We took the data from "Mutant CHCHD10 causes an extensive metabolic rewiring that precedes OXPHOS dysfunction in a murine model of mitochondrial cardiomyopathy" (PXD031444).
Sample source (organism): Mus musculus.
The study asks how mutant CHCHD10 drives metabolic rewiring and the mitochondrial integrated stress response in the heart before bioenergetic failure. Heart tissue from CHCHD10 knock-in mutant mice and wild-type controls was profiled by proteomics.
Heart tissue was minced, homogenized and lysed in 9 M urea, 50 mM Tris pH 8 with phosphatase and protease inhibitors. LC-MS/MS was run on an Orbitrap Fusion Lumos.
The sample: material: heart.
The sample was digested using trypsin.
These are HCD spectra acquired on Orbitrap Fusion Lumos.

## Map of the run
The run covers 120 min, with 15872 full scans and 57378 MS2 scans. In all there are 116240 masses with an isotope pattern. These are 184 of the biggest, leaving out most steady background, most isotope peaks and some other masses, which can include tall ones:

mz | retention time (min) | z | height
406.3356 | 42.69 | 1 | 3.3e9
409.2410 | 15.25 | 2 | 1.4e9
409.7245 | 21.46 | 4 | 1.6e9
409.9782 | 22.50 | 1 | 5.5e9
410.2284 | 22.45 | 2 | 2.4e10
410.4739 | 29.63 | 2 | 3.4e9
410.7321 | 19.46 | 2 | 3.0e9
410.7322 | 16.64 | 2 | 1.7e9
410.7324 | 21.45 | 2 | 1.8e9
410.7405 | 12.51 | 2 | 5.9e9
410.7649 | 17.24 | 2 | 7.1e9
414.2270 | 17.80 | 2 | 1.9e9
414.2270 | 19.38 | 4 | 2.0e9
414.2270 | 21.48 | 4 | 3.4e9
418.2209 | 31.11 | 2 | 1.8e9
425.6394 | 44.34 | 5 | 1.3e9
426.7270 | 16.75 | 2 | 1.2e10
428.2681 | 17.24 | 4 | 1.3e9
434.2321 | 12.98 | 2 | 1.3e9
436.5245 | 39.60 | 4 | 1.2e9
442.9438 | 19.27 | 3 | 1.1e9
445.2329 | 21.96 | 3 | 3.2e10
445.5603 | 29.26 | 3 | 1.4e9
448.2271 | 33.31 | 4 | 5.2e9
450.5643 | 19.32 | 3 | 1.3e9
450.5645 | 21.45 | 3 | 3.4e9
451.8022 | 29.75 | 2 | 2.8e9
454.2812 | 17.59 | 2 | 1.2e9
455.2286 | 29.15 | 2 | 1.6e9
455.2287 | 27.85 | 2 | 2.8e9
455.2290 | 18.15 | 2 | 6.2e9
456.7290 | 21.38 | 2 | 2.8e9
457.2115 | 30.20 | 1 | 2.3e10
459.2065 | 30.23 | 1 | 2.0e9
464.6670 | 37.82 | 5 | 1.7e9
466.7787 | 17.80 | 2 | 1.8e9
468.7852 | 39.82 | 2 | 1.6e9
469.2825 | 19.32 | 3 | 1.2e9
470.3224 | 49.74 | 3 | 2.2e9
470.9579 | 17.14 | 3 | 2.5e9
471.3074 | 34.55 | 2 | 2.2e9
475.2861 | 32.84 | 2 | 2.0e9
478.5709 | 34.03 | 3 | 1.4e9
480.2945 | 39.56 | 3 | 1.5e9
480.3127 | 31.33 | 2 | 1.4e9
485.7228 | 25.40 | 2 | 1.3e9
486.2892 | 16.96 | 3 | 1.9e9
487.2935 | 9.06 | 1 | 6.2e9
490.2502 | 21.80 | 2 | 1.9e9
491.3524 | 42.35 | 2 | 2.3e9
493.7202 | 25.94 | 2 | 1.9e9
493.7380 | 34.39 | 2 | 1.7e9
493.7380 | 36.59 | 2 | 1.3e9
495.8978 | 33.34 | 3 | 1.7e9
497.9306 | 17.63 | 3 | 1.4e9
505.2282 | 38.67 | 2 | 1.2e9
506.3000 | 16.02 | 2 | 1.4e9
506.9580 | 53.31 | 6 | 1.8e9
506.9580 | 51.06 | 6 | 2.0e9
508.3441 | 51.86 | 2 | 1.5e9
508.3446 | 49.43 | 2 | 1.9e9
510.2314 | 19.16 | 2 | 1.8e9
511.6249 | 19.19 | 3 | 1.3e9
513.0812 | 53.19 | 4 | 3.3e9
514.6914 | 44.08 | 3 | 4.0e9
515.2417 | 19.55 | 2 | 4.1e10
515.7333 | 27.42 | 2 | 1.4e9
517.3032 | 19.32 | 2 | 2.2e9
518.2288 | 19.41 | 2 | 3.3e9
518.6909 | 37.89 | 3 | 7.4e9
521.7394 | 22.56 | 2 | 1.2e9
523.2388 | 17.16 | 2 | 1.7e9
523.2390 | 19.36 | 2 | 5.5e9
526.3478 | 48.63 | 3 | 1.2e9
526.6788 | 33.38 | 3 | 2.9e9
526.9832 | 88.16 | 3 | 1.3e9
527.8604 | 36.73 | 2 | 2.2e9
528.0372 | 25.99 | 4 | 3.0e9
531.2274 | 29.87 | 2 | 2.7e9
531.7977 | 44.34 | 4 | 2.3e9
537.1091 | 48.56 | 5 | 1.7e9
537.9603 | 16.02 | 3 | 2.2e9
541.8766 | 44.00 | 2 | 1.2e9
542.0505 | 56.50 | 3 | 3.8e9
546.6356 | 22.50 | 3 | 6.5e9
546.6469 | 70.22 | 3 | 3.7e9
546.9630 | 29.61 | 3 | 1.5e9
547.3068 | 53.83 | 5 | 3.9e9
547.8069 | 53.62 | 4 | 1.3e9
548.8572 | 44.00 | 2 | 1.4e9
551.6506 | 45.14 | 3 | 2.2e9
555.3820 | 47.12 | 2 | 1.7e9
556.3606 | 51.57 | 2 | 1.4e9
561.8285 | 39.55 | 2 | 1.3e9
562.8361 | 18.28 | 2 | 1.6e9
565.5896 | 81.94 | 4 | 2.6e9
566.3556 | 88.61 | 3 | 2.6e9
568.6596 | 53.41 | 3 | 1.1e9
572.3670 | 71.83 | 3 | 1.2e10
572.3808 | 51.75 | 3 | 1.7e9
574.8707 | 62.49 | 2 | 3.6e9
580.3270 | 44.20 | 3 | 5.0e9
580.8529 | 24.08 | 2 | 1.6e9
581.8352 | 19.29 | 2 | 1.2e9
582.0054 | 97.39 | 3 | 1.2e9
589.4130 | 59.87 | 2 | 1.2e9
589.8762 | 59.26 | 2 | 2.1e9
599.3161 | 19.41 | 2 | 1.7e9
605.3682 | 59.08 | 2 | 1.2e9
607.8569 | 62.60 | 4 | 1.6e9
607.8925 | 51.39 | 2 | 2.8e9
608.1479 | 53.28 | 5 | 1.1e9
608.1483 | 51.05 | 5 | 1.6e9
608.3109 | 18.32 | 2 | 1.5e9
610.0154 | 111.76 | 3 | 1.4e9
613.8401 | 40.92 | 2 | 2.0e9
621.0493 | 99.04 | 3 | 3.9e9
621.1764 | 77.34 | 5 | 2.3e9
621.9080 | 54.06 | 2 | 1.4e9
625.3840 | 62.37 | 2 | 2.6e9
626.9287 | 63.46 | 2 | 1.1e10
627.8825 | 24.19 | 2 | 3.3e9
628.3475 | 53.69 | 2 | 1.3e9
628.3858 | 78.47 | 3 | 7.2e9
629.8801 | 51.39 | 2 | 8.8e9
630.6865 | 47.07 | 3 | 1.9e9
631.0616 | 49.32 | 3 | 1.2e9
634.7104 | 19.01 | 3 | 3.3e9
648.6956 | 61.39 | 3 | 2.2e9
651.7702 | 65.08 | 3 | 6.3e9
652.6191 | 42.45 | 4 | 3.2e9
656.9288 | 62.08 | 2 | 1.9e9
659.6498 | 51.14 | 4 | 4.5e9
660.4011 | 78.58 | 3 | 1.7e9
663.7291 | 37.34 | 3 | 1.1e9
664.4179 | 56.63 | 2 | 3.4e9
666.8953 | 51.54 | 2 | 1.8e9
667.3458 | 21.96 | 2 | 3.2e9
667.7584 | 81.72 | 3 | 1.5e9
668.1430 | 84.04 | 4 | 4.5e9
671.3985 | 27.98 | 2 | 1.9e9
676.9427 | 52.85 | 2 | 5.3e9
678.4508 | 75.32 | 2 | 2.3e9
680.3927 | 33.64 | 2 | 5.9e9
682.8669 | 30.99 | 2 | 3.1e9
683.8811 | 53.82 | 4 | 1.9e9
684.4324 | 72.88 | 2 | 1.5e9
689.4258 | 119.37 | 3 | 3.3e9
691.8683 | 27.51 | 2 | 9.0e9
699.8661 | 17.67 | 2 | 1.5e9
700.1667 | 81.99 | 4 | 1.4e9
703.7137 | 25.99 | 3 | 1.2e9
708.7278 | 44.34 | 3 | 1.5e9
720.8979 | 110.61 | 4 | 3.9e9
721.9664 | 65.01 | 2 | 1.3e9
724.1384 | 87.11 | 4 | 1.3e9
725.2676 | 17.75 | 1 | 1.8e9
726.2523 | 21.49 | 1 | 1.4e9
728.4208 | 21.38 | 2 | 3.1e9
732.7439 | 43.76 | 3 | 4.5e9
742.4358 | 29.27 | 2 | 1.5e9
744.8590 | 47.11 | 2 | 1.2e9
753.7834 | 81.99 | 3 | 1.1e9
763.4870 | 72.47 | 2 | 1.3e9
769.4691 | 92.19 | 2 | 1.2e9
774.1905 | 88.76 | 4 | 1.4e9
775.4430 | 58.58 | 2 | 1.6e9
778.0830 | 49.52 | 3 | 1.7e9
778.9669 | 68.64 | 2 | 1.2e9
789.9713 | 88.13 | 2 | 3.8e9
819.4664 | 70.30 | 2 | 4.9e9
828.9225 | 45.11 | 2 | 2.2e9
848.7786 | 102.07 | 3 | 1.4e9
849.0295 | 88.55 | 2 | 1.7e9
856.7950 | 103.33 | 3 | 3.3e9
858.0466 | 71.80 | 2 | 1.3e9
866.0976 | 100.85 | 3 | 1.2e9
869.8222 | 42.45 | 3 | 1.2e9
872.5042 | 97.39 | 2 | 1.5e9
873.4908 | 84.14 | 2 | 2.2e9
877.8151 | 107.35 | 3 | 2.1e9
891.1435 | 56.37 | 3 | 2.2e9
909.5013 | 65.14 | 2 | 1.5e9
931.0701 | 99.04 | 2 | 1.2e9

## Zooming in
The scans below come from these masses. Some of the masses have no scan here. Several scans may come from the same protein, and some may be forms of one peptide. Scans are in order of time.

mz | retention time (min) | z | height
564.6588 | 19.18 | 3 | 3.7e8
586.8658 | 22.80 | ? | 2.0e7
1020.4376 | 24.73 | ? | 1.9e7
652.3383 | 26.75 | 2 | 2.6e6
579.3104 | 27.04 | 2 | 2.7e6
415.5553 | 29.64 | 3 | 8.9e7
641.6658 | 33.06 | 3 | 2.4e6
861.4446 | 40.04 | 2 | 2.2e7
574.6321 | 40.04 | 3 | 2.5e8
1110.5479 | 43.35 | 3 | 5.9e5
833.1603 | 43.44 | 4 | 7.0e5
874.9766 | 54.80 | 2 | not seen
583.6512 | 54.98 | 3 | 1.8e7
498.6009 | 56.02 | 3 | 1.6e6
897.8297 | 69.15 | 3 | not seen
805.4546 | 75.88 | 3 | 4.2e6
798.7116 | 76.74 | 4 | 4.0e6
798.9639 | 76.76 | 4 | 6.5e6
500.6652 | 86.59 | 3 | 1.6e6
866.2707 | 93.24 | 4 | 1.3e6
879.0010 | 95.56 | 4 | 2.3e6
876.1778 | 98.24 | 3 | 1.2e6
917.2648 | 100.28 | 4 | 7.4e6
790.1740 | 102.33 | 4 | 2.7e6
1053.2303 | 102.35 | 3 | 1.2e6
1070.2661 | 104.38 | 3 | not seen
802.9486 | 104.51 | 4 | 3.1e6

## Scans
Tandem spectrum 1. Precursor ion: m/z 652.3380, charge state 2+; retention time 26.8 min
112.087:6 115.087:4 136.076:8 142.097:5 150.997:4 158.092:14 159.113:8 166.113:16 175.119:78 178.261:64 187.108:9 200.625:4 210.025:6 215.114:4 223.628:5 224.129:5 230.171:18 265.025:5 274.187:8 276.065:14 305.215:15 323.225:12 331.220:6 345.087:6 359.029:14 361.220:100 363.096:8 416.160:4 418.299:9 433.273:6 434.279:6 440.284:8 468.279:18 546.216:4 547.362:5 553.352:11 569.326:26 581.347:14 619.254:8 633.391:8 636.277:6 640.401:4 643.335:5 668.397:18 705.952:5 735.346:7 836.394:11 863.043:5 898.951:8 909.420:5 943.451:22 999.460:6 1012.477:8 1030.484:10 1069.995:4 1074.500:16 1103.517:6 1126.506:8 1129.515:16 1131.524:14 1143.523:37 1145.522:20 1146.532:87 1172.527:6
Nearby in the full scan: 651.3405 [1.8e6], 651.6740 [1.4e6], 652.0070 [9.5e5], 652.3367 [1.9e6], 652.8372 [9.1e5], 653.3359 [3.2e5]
Best match: [+304.2071]-YTVC[+57.0215]DSVR
ID confidence: 99%
Close rivals: none close
Assignments: immonium R-NH3 (112.087), immonium Y (136.076), y(1)-NH3 (158.092), y(1) (175.119), y(2) (274.187), tag ion (305.215), internal C[+57.0215]DS-H2O (345.087), y(3) (361.220), internal C[+57.0215]DS (363.096), a(1) (440.284), b(1) (468.279), b(2) (569.326), y(5)-NH3 (619.254), y(5) (636.277), a(3) (640.401), p-H2O^2+ (643.335), b(3) (668.397), y(6) (735.346), y(7) (836.394), b(5) (943.451), b(6)-H2O (1012.477), b(6) (1030.484)

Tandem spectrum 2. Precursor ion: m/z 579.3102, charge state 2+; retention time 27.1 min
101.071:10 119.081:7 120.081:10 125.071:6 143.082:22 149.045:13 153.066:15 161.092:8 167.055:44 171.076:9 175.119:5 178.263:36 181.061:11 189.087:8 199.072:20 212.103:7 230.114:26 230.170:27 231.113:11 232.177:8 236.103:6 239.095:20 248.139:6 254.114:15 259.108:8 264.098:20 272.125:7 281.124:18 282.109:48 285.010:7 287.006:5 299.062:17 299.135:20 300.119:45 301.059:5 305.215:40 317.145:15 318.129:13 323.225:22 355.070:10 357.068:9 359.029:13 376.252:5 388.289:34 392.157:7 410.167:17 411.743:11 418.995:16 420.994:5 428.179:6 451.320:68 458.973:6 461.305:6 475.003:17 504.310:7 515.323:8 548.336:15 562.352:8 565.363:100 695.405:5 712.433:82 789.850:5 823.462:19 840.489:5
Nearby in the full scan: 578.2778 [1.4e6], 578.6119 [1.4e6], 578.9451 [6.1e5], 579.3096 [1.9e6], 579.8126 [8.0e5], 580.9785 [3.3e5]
Best match: [+42.0106]-SSTQFNK[+304.2071]
ID confidence: 99%
Close rivals: none close
Assignments: immonium Q (101.071), immonium F (120.081), a(2) (189.087), b(2)-H2O (199.072), internal STQ-H2O (299.135), b(3)-H2O (300.119), tag ion (305.215), internal STQ (317.145), b(3) (318.129), b(4)-H2O (428.179), y(1) (451.320), y(2)-NH3 (548.336), y(2) (565.363), y(3)-NH3 (695.405), y(3) (712.433), y(4)-NH3 (823.462), y(4) (840.489)

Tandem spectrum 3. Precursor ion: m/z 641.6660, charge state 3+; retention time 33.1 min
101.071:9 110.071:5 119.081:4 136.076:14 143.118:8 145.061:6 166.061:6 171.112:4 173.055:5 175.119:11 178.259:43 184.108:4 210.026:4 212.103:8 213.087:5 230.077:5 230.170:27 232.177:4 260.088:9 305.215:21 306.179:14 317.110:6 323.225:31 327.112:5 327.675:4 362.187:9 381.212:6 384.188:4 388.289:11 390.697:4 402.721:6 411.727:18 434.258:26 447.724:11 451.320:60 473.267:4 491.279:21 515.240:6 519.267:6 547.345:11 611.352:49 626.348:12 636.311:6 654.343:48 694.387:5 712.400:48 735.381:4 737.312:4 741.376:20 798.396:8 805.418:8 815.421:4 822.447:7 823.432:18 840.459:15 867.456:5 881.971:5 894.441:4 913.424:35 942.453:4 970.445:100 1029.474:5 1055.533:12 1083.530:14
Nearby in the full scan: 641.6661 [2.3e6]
Best match: [+304.2071]-EGYSGDGIQTC[+57.0215]K[+304.2071]
ID confidence: 99%
Close rivals: none close
Assignments: immonium Q (101.071), immonium Y (136.076), internal GI-CO (143.118), internal SG (145.061), internal GI (171.112), internal GD (173.055), internal GDG (230.077), internal SGD (260.088), tag ion (305.215), y(2)^2+ (306.179), internal SGDG (317.110), y(4)-H2O^2+ (411.727), b(1) (434.258), y(1) (451.320), b(2)-H2O (473.267), b(2) (491.279), y(2) (611.352), a(3) (626.348), b(3) (654.343), y(3)-H2O (694.387), y(3) (712.400), b(4) (741.376), b(5) (798.396), y(4)-H2O (822.447), y(4)-NH3 (823.432), y(4) (840.459), b(6) (913.424), a(7) (942.453), b(7) (970.445), a(8) (1055.533), b(8) (1083.530)

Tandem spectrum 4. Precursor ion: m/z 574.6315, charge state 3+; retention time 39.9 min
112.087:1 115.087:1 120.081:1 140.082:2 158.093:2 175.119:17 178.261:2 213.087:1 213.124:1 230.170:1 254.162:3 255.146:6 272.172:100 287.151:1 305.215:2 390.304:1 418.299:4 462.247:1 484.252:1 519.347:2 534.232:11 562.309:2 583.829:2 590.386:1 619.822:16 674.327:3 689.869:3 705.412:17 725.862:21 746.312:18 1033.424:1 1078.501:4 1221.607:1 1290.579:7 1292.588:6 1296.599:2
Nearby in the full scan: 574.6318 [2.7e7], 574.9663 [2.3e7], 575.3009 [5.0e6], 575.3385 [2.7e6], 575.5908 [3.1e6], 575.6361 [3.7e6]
Best match: [+304.2071]-LTADFRDDPDPR
ID confidence: 99%
Close rivals: none close
Assignments: immonium R-NH3 (112.087), immonium F (120.081), y(1)-NH3 (158.093), y(1) (175.119), internal DP (213.087), y(2)-H2O (254.162), y(2)-NH3 (255.146), y(2) (272.172), tag ion (305.215), a(1) (390.304), b(1) (418.299), y(4) (484.252), b(2) (519.347), internal DFRD (534.232), b(7)^2+ (562.309), b(3) (590.386), b(8)^2+ (619.822), b(4) (705.412), b(10)^2+ (725.862), b(8)-NH3 (1221.607)

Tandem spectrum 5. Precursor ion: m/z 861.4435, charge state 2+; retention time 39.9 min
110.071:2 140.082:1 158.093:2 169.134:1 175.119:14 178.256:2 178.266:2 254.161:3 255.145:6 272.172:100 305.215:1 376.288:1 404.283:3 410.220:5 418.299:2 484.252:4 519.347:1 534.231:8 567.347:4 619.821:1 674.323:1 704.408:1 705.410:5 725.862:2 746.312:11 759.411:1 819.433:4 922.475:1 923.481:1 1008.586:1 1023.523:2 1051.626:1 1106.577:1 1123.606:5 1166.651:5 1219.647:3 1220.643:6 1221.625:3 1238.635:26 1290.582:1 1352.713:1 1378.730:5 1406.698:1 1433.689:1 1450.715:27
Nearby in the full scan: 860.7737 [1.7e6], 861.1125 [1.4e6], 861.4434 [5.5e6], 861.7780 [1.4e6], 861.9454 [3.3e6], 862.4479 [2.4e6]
Same neutral mass as scan 4, in a different charge state and at about the same time. Shared peaks include that scan's b(1), b(2), b(4), b(8)^2+, b(10)^2+, y(1), y(2) and y(4).
Best match: [+304.2071]-LTADFRDDPDPR
ID confidence: 99%
Close rivals: none close
Assignments: y(1)-NH3 (158.093), y(1) (175.119), y(2)-H2O (254.161), y(2)-NH3 (255.145), y(2) (272.172), tag ion (305.215), b(1) (418.299), y(4) (484.252), b(2) (519.347), internal DFRD (534.231), b(8)^2+ (619.821), b(4) (705.410), b(10)^2+ (725.862), b(6) (1008.586), b(7)-NH3 (1106.577), b(7) (1123.606), b(8) (1238.635), b(10)-NH3 (1433.689), b(10) (1450.715)
Further peaks fit a co-eluting peptide: [+304.2071]-VYHDPSTQEPVTYSQLQQR (3+, m/z 860.77): b(2) (567.347), b(3) (704.408), y(6) (759.411), b(4) (819.433), y(7) (922.475), y(8) (1023.523), y(10) (1219.647)

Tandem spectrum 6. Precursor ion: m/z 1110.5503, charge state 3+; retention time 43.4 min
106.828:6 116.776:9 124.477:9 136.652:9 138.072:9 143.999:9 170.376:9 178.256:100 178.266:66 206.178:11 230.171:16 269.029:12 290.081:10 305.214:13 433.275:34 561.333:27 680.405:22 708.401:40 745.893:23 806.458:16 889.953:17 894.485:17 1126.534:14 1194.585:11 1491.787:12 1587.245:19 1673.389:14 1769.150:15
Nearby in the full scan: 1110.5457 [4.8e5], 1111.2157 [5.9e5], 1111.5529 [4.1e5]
Best match: [+304.2071]-QQFWGNEGTAEGTEPSQSERPEEK[+304.2071]
ID confidence: 90%
Close rivals: none close
Assignments: tag ion (305.214), b(1) (433.275), b(2) (561.333), a(3) (680.405), b(3) (708.401), y(10)^2+ (745.893), y(4) (806.458), b(4) (894.485), b(7) (1194.585)

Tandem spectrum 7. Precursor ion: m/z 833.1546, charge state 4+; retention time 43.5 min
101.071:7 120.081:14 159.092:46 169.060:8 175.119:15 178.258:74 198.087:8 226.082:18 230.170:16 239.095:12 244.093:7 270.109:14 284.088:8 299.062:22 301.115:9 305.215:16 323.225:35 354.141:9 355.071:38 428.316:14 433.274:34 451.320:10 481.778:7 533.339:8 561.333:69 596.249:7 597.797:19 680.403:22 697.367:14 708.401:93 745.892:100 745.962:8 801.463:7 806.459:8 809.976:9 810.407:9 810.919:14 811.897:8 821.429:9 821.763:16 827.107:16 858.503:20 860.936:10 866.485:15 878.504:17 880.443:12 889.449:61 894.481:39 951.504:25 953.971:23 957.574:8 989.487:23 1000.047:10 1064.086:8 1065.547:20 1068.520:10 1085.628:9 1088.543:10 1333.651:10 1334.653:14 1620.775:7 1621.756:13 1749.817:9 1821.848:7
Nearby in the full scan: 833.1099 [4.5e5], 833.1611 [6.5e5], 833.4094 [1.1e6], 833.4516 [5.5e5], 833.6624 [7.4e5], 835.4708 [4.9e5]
Same neutral mass as scan 6, at another charge and at about the same time. Shared peaks include scan 6's b(1), b(2), b(3), b(4), y(4) and y(10)^2+.
Best match: [+304.2071]-QQFWGNEGTAEGTEPSQSERPEEK[+304.2071]
ID confidence: 90%
Close rivals: none close
Assignments: immonium Q (101.071), immonium F (120.081), immonium W (159.092), internal NE-H2O (226.082), internal NE (244.093), internal GNE (301.115), tag ion (305.215), b(1) (433.274), y(1) (451.320), a(2) (533.339), b(2) (561.333), a(3) (680.403), y(9)^2+ (697.367), b(3) (708.401), y(10)^2+ (745.892), y(4) (806.459), y(11)^2+ (810.407), y(12)^2+ (860.936), a(4) (866.485), y(13)-H2O^2+ (880.443), y(13)^2+ (889.449), b(4) (894.481), b(5) (951.504), y(14)^2+ (953.971), y(15)^2+ (989.487), b(6) (1065.547), y(17)^2+ (1068.520), b(9)-H2O (1334.653), b(14)-H2O (1821.848)

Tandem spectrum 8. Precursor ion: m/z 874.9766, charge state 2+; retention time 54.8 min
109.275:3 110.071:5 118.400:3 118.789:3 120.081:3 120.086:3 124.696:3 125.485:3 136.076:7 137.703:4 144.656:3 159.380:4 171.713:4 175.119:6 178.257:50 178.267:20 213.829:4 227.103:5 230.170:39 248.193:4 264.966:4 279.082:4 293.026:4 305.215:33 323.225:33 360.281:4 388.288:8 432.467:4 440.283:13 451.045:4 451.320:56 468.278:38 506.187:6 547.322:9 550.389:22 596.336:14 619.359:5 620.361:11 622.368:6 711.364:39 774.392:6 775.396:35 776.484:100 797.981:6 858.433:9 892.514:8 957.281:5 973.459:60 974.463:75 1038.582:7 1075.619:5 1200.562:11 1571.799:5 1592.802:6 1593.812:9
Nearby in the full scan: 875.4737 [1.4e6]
Best match: [+304.2071]-YQDFDPEVK[+304.2071]
ID confidence: 99%
Close rivals: none close
Assignments: immonium F (120.081), immonium Y (136.076), internal PE (227.103), tag ion (305.215), a(1) (440.283), y(1) (451.320), b(1) (468.278), internal QDFD (506.187), y(2) (550.389), b(2) (596.336), b(3) (711.364), y(4) (776.484), b(4) (858.433), b(5) (973.459), y(6) (1038.582)

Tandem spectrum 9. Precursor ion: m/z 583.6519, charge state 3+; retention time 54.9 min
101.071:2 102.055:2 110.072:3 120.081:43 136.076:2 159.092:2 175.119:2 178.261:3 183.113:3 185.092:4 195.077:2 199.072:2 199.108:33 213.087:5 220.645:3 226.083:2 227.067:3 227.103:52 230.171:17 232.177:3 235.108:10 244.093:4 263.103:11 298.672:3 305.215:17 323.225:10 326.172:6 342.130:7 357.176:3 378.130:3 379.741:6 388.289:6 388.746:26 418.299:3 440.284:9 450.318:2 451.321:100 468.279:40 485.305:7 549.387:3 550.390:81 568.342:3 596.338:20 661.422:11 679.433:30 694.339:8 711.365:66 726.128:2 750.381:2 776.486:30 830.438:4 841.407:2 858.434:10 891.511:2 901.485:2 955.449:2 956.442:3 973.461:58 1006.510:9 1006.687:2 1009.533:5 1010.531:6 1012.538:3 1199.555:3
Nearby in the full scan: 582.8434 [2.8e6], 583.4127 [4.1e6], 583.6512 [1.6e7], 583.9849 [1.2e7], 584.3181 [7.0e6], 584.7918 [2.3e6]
The same neutral mass as scan 8, in a different charge state and at about the same time. Recurring here: scan 8's b(1), b(2), b(3), b(4), b(5), y(1), y(2) and y(4).
Best match: [+304.2071]-YQDFDPEVK[+304.2071]
ID confidence: 99%
Close rivals: none close
Assignments: immonium Q (101.071), immonium E (102.055), immonium F (120.081), immonium Y (136.076), internal DP-CO (185.092), internal PE-CO (199.108), internal DP (213.087), internal PE (227.103), internal DF-CO (235.108), internal QD (244.093), internal DF (263.103), tag ion (305.215), internal PEV (326.172), internal DPE (342.130), internal DFD (378.130), y(4)-H2O^2+ (379.741), y(4)^2+ (388.746), a(1) (440.284), y(1) (451.321), b(1) (468.279), y(2) (550.390), a(2) (568.342), b(2) (596.338), y(3)-H2O (661.422), y(3) (679.433), b(3)-NH3 (694.339), b(3) (711.365), y(4) (776.486), a(4) (830.438), b(4)-NH3 (841.407), b(4) (858.434), y(5) (891.511), b(5)-H2O (955.449), b(5)-NH3 (956.442), b(5) (973.461), b(7) (1199.555)

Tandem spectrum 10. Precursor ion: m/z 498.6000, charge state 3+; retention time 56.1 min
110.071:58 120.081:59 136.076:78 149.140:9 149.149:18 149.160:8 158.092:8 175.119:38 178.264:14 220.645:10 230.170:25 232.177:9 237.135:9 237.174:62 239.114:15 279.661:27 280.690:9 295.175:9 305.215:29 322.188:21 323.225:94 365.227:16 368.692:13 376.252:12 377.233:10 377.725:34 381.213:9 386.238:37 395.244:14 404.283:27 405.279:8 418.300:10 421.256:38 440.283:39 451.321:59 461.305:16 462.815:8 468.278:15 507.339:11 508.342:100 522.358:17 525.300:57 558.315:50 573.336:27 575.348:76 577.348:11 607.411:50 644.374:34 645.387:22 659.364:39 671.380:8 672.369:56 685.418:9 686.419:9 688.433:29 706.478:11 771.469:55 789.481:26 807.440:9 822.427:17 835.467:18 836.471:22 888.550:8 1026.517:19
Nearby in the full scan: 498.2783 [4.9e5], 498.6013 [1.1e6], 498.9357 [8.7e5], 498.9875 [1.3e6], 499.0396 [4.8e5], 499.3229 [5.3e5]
Best match: [+304.2071]-YGFYTHVFR
ID confidence: 99%
Close rivals: none close
Assignments: immonium H (110.071), immonium F (120.081), immonium Y (136.076), y(1)-NH3 (158.092), y(1) (175.119), y(4)^2+ (279.661), tag ion (305.215), y(2) (322.188), y(3) (421.256), a(1) (440.283), b(1) (468.278), b(2) (525.300), y(4) (558.315), a(3) (644.374), y(5) (659.364), b(3) (672.369), y(6) (822.427), y(8) (1026.517)

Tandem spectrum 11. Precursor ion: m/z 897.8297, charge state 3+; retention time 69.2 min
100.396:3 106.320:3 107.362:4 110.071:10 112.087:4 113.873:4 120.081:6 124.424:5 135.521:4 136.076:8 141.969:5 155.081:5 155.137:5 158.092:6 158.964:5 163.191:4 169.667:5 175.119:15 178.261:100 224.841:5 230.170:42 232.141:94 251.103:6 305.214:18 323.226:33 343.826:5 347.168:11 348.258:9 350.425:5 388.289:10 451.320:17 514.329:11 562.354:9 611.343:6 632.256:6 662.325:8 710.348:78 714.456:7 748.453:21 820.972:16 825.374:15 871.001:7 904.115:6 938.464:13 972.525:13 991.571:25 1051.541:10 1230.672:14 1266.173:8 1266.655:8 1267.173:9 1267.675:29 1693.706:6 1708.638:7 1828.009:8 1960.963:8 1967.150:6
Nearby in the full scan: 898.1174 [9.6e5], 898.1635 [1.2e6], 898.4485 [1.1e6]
Best match: SLK[+304.2071]DTTEK[+304.2071]ELLDSYIDGR
ID confidence: 90%
Close rivals: none close
Assignments: immonium R-NH3 (112.087), immonium Y (136.076), y(1)-NH3 (158.092), y(1) (175.119), y(2) (232.141), internal SY (251.103), tag ion (305.214), y(3) (347.168), internal EK[+304.2071] (562.354), y(6) (710.348), b(4) (748.453), b(9)^2+ (820.972), y(7) (825.374), y(8) (938.464), y(14)^2+ (972.525), b(12)^2+ (991.571), y(9) (1051.541), b(16)^2+ (1230.672)

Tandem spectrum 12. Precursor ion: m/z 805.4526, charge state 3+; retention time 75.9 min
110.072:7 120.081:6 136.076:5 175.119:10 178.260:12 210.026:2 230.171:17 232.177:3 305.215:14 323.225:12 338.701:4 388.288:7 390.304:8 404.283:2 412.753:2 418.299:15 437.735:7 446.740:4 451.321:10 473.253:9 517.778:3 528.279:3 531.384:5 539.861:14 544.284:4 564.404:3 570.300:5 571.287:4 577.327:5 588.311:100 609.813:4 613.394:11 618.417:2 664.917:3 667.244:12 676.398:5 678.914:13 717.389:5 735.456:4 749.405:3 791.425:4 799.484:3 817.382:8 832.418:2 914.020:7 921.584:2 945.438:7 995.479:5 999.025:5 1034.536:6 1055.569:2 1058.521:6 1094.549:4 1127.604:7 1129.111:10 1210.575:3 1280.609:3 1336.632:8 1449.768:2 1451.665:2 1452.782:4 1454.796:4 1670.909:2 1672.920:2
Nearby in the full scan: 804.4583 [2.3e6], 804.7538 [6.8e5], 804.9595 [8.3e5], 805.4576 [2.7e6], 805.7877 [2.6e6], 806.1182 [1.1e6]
Best match: [+304.2071]-IIK[+304.2071]DFMIQGGDPTGTGR
ID confidence: 99%
Close rivals: none close
Assignments: immonium F (120.081), y(1) (175.119), tag ion (305.215), a(1) (390.304), b(1) (418.299), b(2) (531.384), b(4)^2+ (539.861), y(6)-H2O (570.300), y(6)-NH3 (571.287), y(6) (588.311), b(5)^2+ (613.394), b(6)^2+ (678.914), b(7)^2+ (735.456), b(8)^2+ (799.484), y(9) (817.382), b(11)^2+ (914.020), y(10) (945.438), y(16)^2+ (999.025), y(11) (1058.521), y(13) (1336.632), y(14) (1451.665)
Further peaks fit a co-eluting peptide: [+304.2071]-GTGGVDTAAVADVYDISNIDR (3+, m/z 805.08): b(4) (577.327), b(5) (676.398), y(6) (717.389), b(6) (791.425), y(7) (832.418), y(8) (995.479), y(9) (1094.549), y(11) (1280.609)

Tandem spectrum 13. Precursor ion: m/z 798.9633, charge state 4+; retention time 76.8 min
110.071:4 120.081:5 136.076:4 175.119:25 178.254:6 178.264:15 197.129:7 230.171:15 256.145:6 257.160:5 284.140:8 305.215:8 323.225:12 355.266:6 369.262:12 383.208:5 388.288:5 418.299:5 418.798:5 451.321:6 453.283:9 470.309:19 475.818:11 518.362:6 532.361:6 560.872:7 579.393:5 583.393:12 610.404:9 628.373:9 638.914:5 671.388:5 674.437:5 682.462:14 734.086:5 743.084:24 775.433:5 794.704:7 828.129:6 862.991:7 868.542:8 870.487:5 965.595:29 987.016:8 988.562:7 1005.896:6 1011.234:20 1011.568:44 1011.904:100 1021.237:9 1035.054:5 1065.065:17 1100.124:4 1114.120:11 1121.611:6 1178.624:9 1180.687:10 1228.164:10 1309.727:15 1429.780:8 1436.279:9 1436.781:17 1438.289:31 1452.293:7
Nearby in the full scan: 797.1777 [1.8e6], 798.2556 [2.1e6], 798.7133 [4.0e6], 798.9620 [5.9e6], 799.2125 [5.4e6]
Best match: [+304.2071]-K[+304.2071]VNLGVGAYRTDESQPWVLPVVR isolated at M+1
ID confidence: 99%
Close rivals: none close
Assignments: immonium Y (136.076), y(1) (175.119), internal PV (197.129), internal PW-CO (256.145), y(2)-NH3 (257.160), internal PW (284.140), tag ion (305.215), b(1)^2+ (369.262), internal PWV (383.208), b(2)^2+ (418.798), y(4)-NH3 (453.283), y(4) (470.309), b(3)^2+ (475.818), b(4)^2+ (532.361), b(5)^2+ (560.872), y(5) (583.393), b(6)^2+ (610.404), b(12)^3+ (628.373), b(7)^2+ (638.914), b(13)^3+ (671.388), b(8)^2+ (674.437), y(6) (682.462), b(15)^3+ (743.084), b(16)^3+ (775.433), y(7) (868.542), b(18)^3+ (870.487), y(8) (965.595), y(17)^2+ (987.016), y(19)^2+ (1065.065), b(15)^2+ (1114.120), y(20)^2+ (1121.611), y(21)^2+ (1178.624), y(10) (1180.687), y(22)^2+ (1228.164), y(11) (1309.727)

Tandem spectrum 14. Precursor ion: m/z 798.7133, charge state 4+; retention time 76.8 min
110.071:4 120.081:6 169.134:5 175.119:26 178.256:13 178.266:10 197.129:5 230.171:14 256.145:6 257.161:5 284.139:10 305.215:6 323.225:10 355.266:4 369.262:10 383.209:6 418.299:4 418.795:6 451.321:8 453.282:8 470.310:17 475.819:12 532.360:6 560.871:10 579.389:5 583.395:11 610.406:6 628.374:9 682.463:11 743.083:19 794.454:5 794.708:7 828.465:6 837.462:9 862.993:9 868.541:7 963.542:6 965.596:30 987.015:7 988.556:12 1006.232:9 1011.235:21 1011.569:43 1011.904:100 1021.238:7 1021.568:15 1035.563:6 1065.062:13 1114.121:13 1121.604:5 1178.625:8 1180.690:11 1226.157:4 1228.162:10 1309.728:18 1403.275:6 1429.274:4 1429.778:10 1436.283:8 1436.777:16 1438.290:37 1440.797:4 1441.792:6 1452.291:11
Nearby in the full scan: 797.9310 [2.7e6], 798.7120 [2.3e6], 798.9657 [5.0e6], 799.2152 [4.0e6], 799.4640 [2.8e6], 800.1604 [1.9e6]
Best match: [+304.2071]-K[+304.2071]VNLGVGAYRTDESQPWVLPVVR
ID confidence: 99%
Close rivals: none close
Assignments: y(1) (175.119), y(2)-NH3 (257.161), tag ion (305.215), b(1)^2+ (369.262), internal PWV (383.209), b(2)^2+ (418.795), y(4)-NH3 (453.282), y(4) (470.310), b(3)^2+ (475.819), b(4)^2+ (532.360), b(5)^2+ (560.871), y(5) (583.395), b(6)^2+ (610.406), b(12)^3+ (628.374), y(6) (682.463), b(15)^3+ (743.083), p-NH3^4+ (794.454), p-NH3^4+ isotope (794.708), b(17)^3+ (837.462), y(7) (868.541), y(8) (965.596), y(17)^2+ (987.015), y(19)^2+ (1065.062), b(15)^2+ (1114.121), y(20)^2+ (1121.604), y(21)^2+ (1178.625), y(10) (1180.690), y(22)^2+ (1228.162), y(11) (1309.728)

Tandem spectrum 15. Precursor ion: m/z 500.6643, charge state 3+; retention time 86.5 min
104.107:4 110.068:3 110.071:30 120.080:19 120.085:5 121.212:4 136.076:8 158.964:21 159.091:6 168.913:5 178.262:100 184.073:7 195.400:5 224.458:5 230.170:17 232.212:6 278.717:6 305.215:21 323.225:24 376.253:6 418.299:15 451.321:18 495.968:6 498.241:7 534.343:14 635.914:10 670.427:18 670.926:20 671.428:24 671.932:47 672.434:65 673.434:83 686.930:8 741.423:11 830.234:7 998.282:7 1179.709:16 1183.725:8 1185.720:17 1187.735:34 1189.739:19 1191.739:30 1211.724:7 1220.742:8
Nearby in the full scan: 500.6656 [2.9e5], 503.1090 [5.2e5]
Best match: unknown

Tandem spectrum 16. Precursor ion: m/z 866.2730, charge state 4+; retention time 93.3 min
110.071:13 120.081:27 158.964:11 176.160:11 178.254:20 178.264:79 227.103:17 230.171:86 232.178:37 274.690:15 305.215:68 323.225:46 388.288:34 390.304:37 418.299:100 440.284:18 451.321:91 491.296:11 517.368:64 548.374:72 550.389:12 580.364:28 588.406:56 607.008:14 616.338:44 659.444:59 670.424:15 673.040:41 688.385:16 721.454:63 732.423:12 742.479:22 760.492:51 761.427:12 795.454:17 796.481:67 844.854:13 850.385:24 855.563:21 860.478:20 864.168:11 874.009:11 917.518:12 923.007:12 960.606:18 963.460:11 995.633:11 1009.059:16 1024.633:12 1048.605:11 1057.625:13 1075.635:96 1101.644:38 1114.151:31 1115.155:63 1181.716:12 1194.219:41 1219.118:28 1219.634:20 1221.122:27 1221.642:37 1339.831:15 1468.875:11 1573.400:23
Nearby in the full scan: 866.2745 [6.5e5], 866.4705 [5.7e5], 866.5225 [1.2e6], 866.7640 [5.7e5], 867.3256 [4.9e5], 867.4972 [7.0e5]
Best match: [+304.2071]-IVAATLSDPELFK[+304.2071]EWK[+304.2071]GNVK[+304.2071]
ID confidence: 99%
Close rivals: none close
Assignments: immonium F (120.081), internal PE (227.103), tag ion (305.215), a(1) (390.304), b(1) (418.299), y(1) (451.321), b(2) (517.368), y(2) (550.389), b(3) (588.406), b(4) (659.444), y(6)^2+ (670.424), y(4) (721.454), b(5)-H2O (742.479), b(5) (760.492), y(12)^3+ (796.481), b(6)-H2O (855.563), b(7) (960.606), y(9)^2+ (1024.633), internal PELFK[+304.2071]E (1048.605), b(8)-H2O (1057.625), b(8) (1075.635), y(12)^2+ (1194.219), y(6) (1339.831), y(7) (1468.875)

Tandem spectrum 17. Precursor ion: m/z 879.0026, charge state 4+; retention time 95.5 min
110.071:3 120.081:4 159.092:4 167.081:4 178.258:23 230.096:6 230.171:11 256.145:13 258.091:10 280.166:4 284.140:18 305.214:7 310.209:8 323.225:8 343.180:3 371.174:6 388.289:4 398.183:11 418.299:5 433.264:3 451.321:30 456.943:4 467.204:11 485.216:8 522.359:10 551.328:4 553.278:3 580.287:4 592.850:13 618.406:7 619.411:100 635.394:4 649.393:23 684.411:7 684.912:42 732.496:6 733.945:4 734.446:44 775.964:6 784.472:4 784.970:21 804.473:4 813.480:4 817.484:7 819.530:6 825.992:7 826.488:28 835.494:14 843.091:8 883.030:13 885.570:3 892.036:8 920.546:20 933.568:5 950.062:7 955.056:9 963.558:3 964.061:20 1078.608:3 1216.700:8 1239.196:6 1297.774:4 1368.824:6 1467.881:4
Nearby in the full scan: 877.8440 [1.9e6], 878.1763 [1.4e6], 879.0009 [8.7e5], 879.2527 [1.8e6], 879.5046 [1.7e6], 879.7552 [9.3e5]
Best match: unassigned

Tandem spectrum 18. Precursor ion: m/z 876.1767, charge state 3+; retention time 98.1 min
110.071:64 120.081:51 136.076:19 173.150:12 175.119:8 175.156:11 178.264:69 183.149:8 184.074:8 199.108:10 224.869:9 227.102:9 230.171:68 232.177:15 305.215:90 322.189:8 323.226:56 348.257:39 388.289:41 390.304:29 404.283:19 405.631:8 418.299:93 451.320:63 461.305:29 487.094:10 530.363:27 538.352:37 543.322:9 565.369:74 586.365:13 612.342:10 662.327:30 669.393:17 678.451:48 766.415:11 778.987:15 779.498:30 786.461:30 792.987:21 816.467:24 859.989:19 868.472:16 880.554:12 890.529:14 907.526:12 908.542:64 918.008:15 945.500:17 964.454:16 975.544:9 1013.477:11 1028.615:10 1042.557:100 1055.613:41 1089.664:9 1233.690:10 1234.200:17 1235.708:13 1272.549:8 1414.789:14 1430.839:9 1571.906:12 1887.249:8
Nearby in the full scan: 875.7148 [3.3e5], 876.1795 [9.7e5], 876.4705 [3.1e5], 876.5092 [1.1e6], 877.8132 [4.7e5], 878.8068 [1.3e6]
Best match: [+304.2071]-LFITEFPK[+304.2071]PEFMSK[+304.2071]
ID confidence: 99%
Close rivals: none close
Assignments: immonium F (120.081), internal PE-CO (199.108), internal PE (227.102), tag ion (305.215), a(1) (390.304), b(1) (418.299), y(1) (451.320), internal PK[+304.2071] (530.363), y(2) (538.352), b(2) (565.369), y(3) (669.393), b(3) (678.451), b(4) (779.498), y(8)^2+ (786.461), b(8)^2+ (792.987), y(4) (816.467), y(9)^2+ (859.989), b(5)-H2O (890.529), b(5) (908.542), y(5) (945.500), y(6) (1042.557), b(6) (1055.613), y(8) (1571.906)

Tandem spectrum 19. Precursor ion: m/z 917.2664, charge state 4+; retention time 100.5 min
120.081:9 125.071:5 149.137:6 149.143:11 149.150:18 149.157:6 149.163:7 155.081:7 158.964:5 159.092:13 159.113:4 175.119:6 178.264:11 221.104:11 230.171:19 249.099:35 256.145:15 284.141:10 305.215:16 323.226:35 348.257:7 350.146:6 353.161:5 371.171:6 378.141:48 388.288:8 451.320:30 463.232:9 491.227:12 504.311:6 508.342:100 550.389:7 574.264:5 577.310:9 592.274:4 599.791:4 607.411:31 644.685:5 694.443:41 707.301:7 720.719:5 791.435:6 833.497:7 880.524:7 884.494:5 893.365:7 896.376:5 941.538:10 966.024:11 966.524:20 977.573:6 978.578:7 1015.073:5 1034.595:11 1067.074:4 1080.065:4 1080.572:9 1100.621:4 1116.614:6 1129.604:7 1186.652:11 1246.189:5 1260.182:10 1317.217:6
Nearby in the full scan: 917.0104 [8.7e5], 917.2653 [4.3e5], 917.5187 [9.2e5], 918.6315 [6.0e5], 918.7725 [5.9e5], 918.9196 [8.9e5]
Best match: no peptide assigned

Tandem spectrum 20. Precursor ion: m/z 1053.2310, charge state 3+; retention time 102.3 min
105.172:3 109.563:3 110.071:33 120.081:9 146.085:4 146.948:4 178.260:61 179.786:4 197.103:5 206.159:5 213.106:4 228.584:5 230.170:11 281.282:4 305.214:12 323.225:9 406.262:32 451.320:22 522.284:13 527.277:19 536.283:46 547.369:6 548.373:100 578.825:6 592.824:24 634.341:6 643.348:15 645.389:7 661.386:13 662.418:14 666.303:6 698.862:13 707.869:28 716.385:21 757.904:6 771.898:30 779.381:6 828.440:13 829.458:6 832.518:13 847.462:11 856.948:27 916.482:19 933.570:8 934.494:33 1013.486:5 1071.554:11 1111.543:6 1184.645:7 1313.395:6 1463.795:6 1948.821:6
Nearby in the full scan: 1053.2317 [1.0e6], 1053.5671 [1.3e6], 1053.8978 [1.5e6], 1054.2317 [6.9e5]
Best match: [+304.2071]-TPGTWSHITEQIGMFSFTGLNPK[+304.2071]
ID confidence: 99%
Close rivals: none close
Assignments: immonium H (110.071), immonium F (120.081), tag ion (305.214), b(1) (406.262), y(1) (451.320), b(7)-H2O^2+ (527.277), b(7)^2+ (536.283), y(2) (548.373), b(8)^2+ (592.824), b(9)-H2O^2+ (634.341), b(9)^2+ (643.348), y(3)-NH3 (645.389), b(4) (661.386), y(3) (662.418), internal PGTWSH (666.303), b(10)-H2O^2+ (698.862), b(10)^2+ (707.869), b(11)^2+ (771.898), b(12)^2+ (828.440), b(5)-H2O (829.458), y(5) (832.518), b(5) (847.462), b(13)^2+ (856.948), b(6)-H2O (916.482), y(6) (933.570), b(6) (934.494), b(7) (1071.554), b(8) (1184.645)

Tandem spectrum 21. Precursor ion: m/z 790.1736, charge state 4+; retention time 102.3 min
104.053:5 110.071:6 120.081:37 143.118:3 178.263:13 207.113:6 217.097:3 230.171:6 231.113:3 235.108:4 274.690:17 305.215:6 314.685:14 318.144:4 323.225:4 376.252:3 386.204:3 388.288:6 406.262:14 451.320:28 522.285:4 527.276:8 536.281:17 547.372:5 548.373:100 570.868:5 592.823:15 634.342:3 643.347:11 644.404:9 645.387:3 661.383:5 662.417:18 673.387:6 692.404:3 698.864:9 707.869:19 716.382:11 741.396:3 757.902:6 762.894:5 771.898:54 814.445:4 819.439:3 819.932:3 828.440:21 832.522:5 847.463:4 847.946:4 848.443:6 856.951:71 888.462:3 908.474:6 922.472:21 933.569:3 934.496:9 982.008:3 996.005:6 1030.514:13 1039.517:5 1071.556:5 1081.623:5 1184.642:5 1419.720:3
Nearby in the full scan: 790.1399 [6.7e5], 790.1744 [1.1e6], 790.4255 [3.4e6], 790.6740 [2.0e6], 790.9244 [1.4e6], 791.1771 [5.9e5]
Same neutral mass as scan 20, in a different charge state and at about the same time. Recurring here: scan 20's b(11)^2+, b(12)^2+, b(13)^2+, y(1), y(2), y(3), y(5) and y(6).
Best match: [+304.2071]-TPGTWSHITEQIGMFSFTGLNPK[+304.2071]
ID confidence: 99%
Close rivals: none close
Assignments: immonium M (104.053), immonium H (110.071), immonium F (120.081), internal FS-CO (207.113), internal FS-H2O (217.097), internal FS (235.108), y(2)^2+ (274.690), tag ion (305.215), internal TGLN (386.204), b(1) (406.262), y(1) (451.320), b(7)-H2O^2+ (527.276), b(7)^2+ (536.281), y(2) (548.373), b(8)^2+ (592.823), b(9)-H2O^2+ (634.342), b(9)^2+ (643.347), y(3)-H2O (644.404), y(3)-NH3 (645.387), b(4) (661.383), y(3) (662.417), b(10)-H2O^2+ (698.864), b(10)^2+ (707.869), b(11)-H2O^2+ (762.894), b(11)^2+ (771.898), b(12)-H2O^2+ (819.439), b(12)-NH3^2+ (819.932), b(12)^2+ (828.440), y(5) (832.522), b(5) (847.463), b(13)-H2O^2+ (847.946), b(13)-NH3^2+ (848.443), b(13)^2+ (856.951), b(14)^2+ (922.472), y(6) (933.569), b(6) (934.496), b(15)^2+ (996.005), b(16)-H2O^2+ (1030.514), b(16)^2+ (1039.517), b(7) (1071.556), b(8) (1184.642)

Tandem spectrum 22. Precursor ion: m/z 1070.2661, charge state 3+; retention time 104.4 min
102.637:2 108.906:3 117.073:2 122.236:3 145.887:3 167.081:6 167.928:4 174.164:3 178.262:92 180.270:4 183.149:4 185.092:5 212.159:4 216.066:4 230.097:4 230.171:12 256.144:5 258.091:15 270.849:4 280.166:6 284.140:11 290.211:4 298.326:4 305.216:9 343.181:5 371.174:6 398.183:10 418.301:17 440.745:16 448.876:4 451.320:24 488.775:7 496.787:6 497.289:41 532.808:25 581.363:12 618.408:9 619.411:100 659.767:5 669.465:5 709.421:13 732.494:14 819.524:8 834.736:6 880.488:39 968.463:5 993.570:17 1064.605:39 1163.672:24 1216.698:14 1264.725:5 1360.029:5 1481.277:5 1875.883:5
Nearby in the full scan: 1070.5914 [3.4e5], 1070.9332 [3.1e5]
Best match: [+304.2071]-LYQGNLAVTTLGSPC[+57.0215]LPWNSLPAK[+304.2071]
ID confidence: 99%
Close rivals: none close
Assignments: internal SP-H2O (167.081), internal SP (185.092), internal PC[+57.0215]-CO (230.097), internal PW-CO (256.144), internal PC[+57.0215] (258.091), internal PW (284.140), tag ion (305.216), internal PC[+57.0215]L (371.174), internal PWN (398.183), b(1) (418.301), y(1) (451.320), b(2) (581.363), y(3) (619.411), b(3) (709.421), y(4) (732.494), y(5) (819.524), b(5) (880.488), b(6) (993.570), b(7) (1064.605), b(8) (1163.672), y(8) (1216.698), b(9) (1264.725)

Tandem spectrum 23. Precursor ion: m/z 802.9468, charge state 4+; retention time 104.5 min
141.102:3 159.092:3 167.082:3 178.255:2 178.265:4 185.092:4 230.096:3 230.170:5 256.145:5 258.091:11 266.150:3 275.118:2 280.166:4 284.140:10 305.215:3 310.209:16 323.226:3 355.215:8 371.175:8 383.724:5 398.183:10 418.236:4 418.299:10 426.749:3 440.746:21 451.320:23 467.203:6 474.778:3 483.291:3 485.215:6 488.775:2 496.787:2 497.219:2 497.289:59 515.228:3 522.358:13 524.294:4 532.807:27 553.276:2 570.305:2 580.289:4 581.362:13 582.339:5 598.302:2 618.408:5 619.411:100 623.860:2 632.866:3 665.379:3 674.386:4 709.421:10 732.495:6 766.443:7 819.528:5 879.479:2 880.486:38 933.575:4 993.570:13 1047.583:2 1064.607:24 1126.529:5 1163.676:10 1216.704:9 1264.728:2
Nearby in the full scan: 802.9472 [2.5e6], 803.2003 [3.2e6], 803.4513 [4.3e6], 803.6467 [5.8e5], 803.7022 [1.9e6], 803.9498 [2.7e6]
The same neutral mass as scan 22, in a different charge state and at about the same time. The peaks in common include scan 22's b(7), b(8), b(9), y(1), y(3), y(4), y(5) and y(8).
Best match: [+304.2071]-LYQGNLAVTTLGSPC[+57.0215]LPWNSLPAK[+304.2071]
ID confidence: 99%
Close rivals: none close
Assignments: immonium W (159.092), internal SP-H2O (167.082), internal SP (185.092), internal PC[+57.0215]-CO (230.096), internal PW-CO (256.145), internal PC[+57.0215] (258.091), internal PW (284.140), tag ion (305.215), y(3)^2+ (310.209), internal PC[+57.0215]L (371.175), internal PWN (398.183), b(1) (418.299), y(1) (451.320), internal PWNS (485.215), y(2) (522.358), b(2) (581.362), internal PWNSL (598.302), y(3) (619.411), b(3) (709.421), y(4) (732.495), b(4) (766.443), y(5) (819.528), b(5) (880.486), y(6) (933.575), b(6) (993.570), b(7)-NH3 (1047.583), b(7) (1064.607), b(8) (1163.676), y(8) (1216.704), b(9) (1264.728)

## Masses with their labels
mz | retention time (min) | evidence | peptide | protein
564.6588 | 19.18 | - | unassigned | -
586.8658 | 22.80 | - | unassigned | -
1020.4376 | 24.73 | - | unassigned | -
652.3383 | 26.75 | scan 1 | [+304.2071]-YTVC[+57.0215]DSVR | F2
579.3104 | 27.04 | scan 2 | [+42.0106]-SSTQFNK[+304.2071] | Cnn2
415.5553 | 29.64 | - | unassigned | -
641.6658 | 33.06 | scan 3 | [+304.2071]-EGYSGDGIQTC[+57.0215]K[+304.2071] | Stab1
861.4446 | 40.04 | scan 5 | [+304.2071]-LTADFRDDPDPR | Got1
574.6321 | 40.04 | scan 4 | [+304.2071]-LTADFRDDPDPR | Got1
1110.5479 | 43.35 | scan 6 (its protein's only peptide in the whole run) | [+304.2071]-QQFWGNEGTAEGTEPSQSERPEEK[+304.2071] | Lsp1 (rests on one peptide)
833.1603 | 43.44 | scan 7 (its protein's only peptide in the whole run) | [+304.2071]-QQFWGNEGTAEGTEPSQSERPEEK[+304.2071] | Lsp1 (rests on one peptide)
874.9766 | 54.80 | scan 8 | [+304.2071]-YQDFDPEVK[+304.2071] | F2
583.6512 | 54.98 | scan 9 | [+304.2071]-YQDFDPEVK[+304.2071] | F2
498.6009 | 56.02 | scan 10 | [+304.2071]-YGFYTHVFR | F2
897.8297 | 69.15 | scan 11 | SLK[+304.2071]DTTEK[+304.2071]ELLDSYIDGR | F2
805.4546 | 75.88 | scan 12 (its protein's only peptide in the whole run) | [+304.2071]-IIK[+304.2071]DFMIQGGDPTGTGR | Ppil1 (rests on one peptide)
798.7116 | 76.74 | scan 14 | [+304.2071]-K[+304.2071]VNLGVGAYRTDESQPWVLPVVR | Got1
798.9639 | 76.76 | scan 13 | [+304.2071]-K[+304.2071]VNLGVGAYRTDESQPWVLPVVR isolated at M+1 | Got1
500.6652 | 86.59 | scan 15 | unassigned | -
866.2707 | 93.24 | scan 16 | [+304.2071]-IVAATLSDPELFK[+304.2071]EWK[+304.2071]GNVK[+304.2071] | Got1
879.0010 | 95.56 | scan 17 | unassigned | -
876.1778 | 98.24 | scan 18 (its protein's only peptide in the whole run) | [+304.2071]-LFITEFPK[+304.2071]PEFMSK[+304.2071] | Prkag1 (rests on one peptide)
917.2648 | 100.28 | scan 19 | unassigned | -
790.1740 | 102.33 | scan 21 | [+304.2071]-TPGTWSHITEQIGMFSFTGLNPK[+304.2071] | Got1
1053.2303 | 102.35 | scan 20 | [+304.2071]-TPGTWSHITEQIGMFSFTGLNPK[+304.2071] | Got1
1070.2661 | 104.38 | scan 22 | [+304.2071]-LYQGNLAVTTLGSPC[+57.0215]LPWNSLPAK[+304.2071] | F2
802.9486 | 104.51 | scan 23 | [+304.2071]-LYQGNLAVTTLGSPC[+57.0215]LPWNSLPAK[+304.2071] | F2

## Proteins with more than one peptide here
- Scans 1, 8, 9, 10, 11, 22 and 23: 5 peptides of Prothrombin (F2, P19221). These scans cover residues 88-95, 222-245, 250-258, 343-360 and 597-605 of its 618 residues.
- Scans 4, 5, 13, 14, 16, 20 and 21: 4 peptides of Aspartate aminotransferase, cytoplasmic (Got1, P05201). These scans cover residues 21-55, 306-325 and 347-369 of its 413 residues.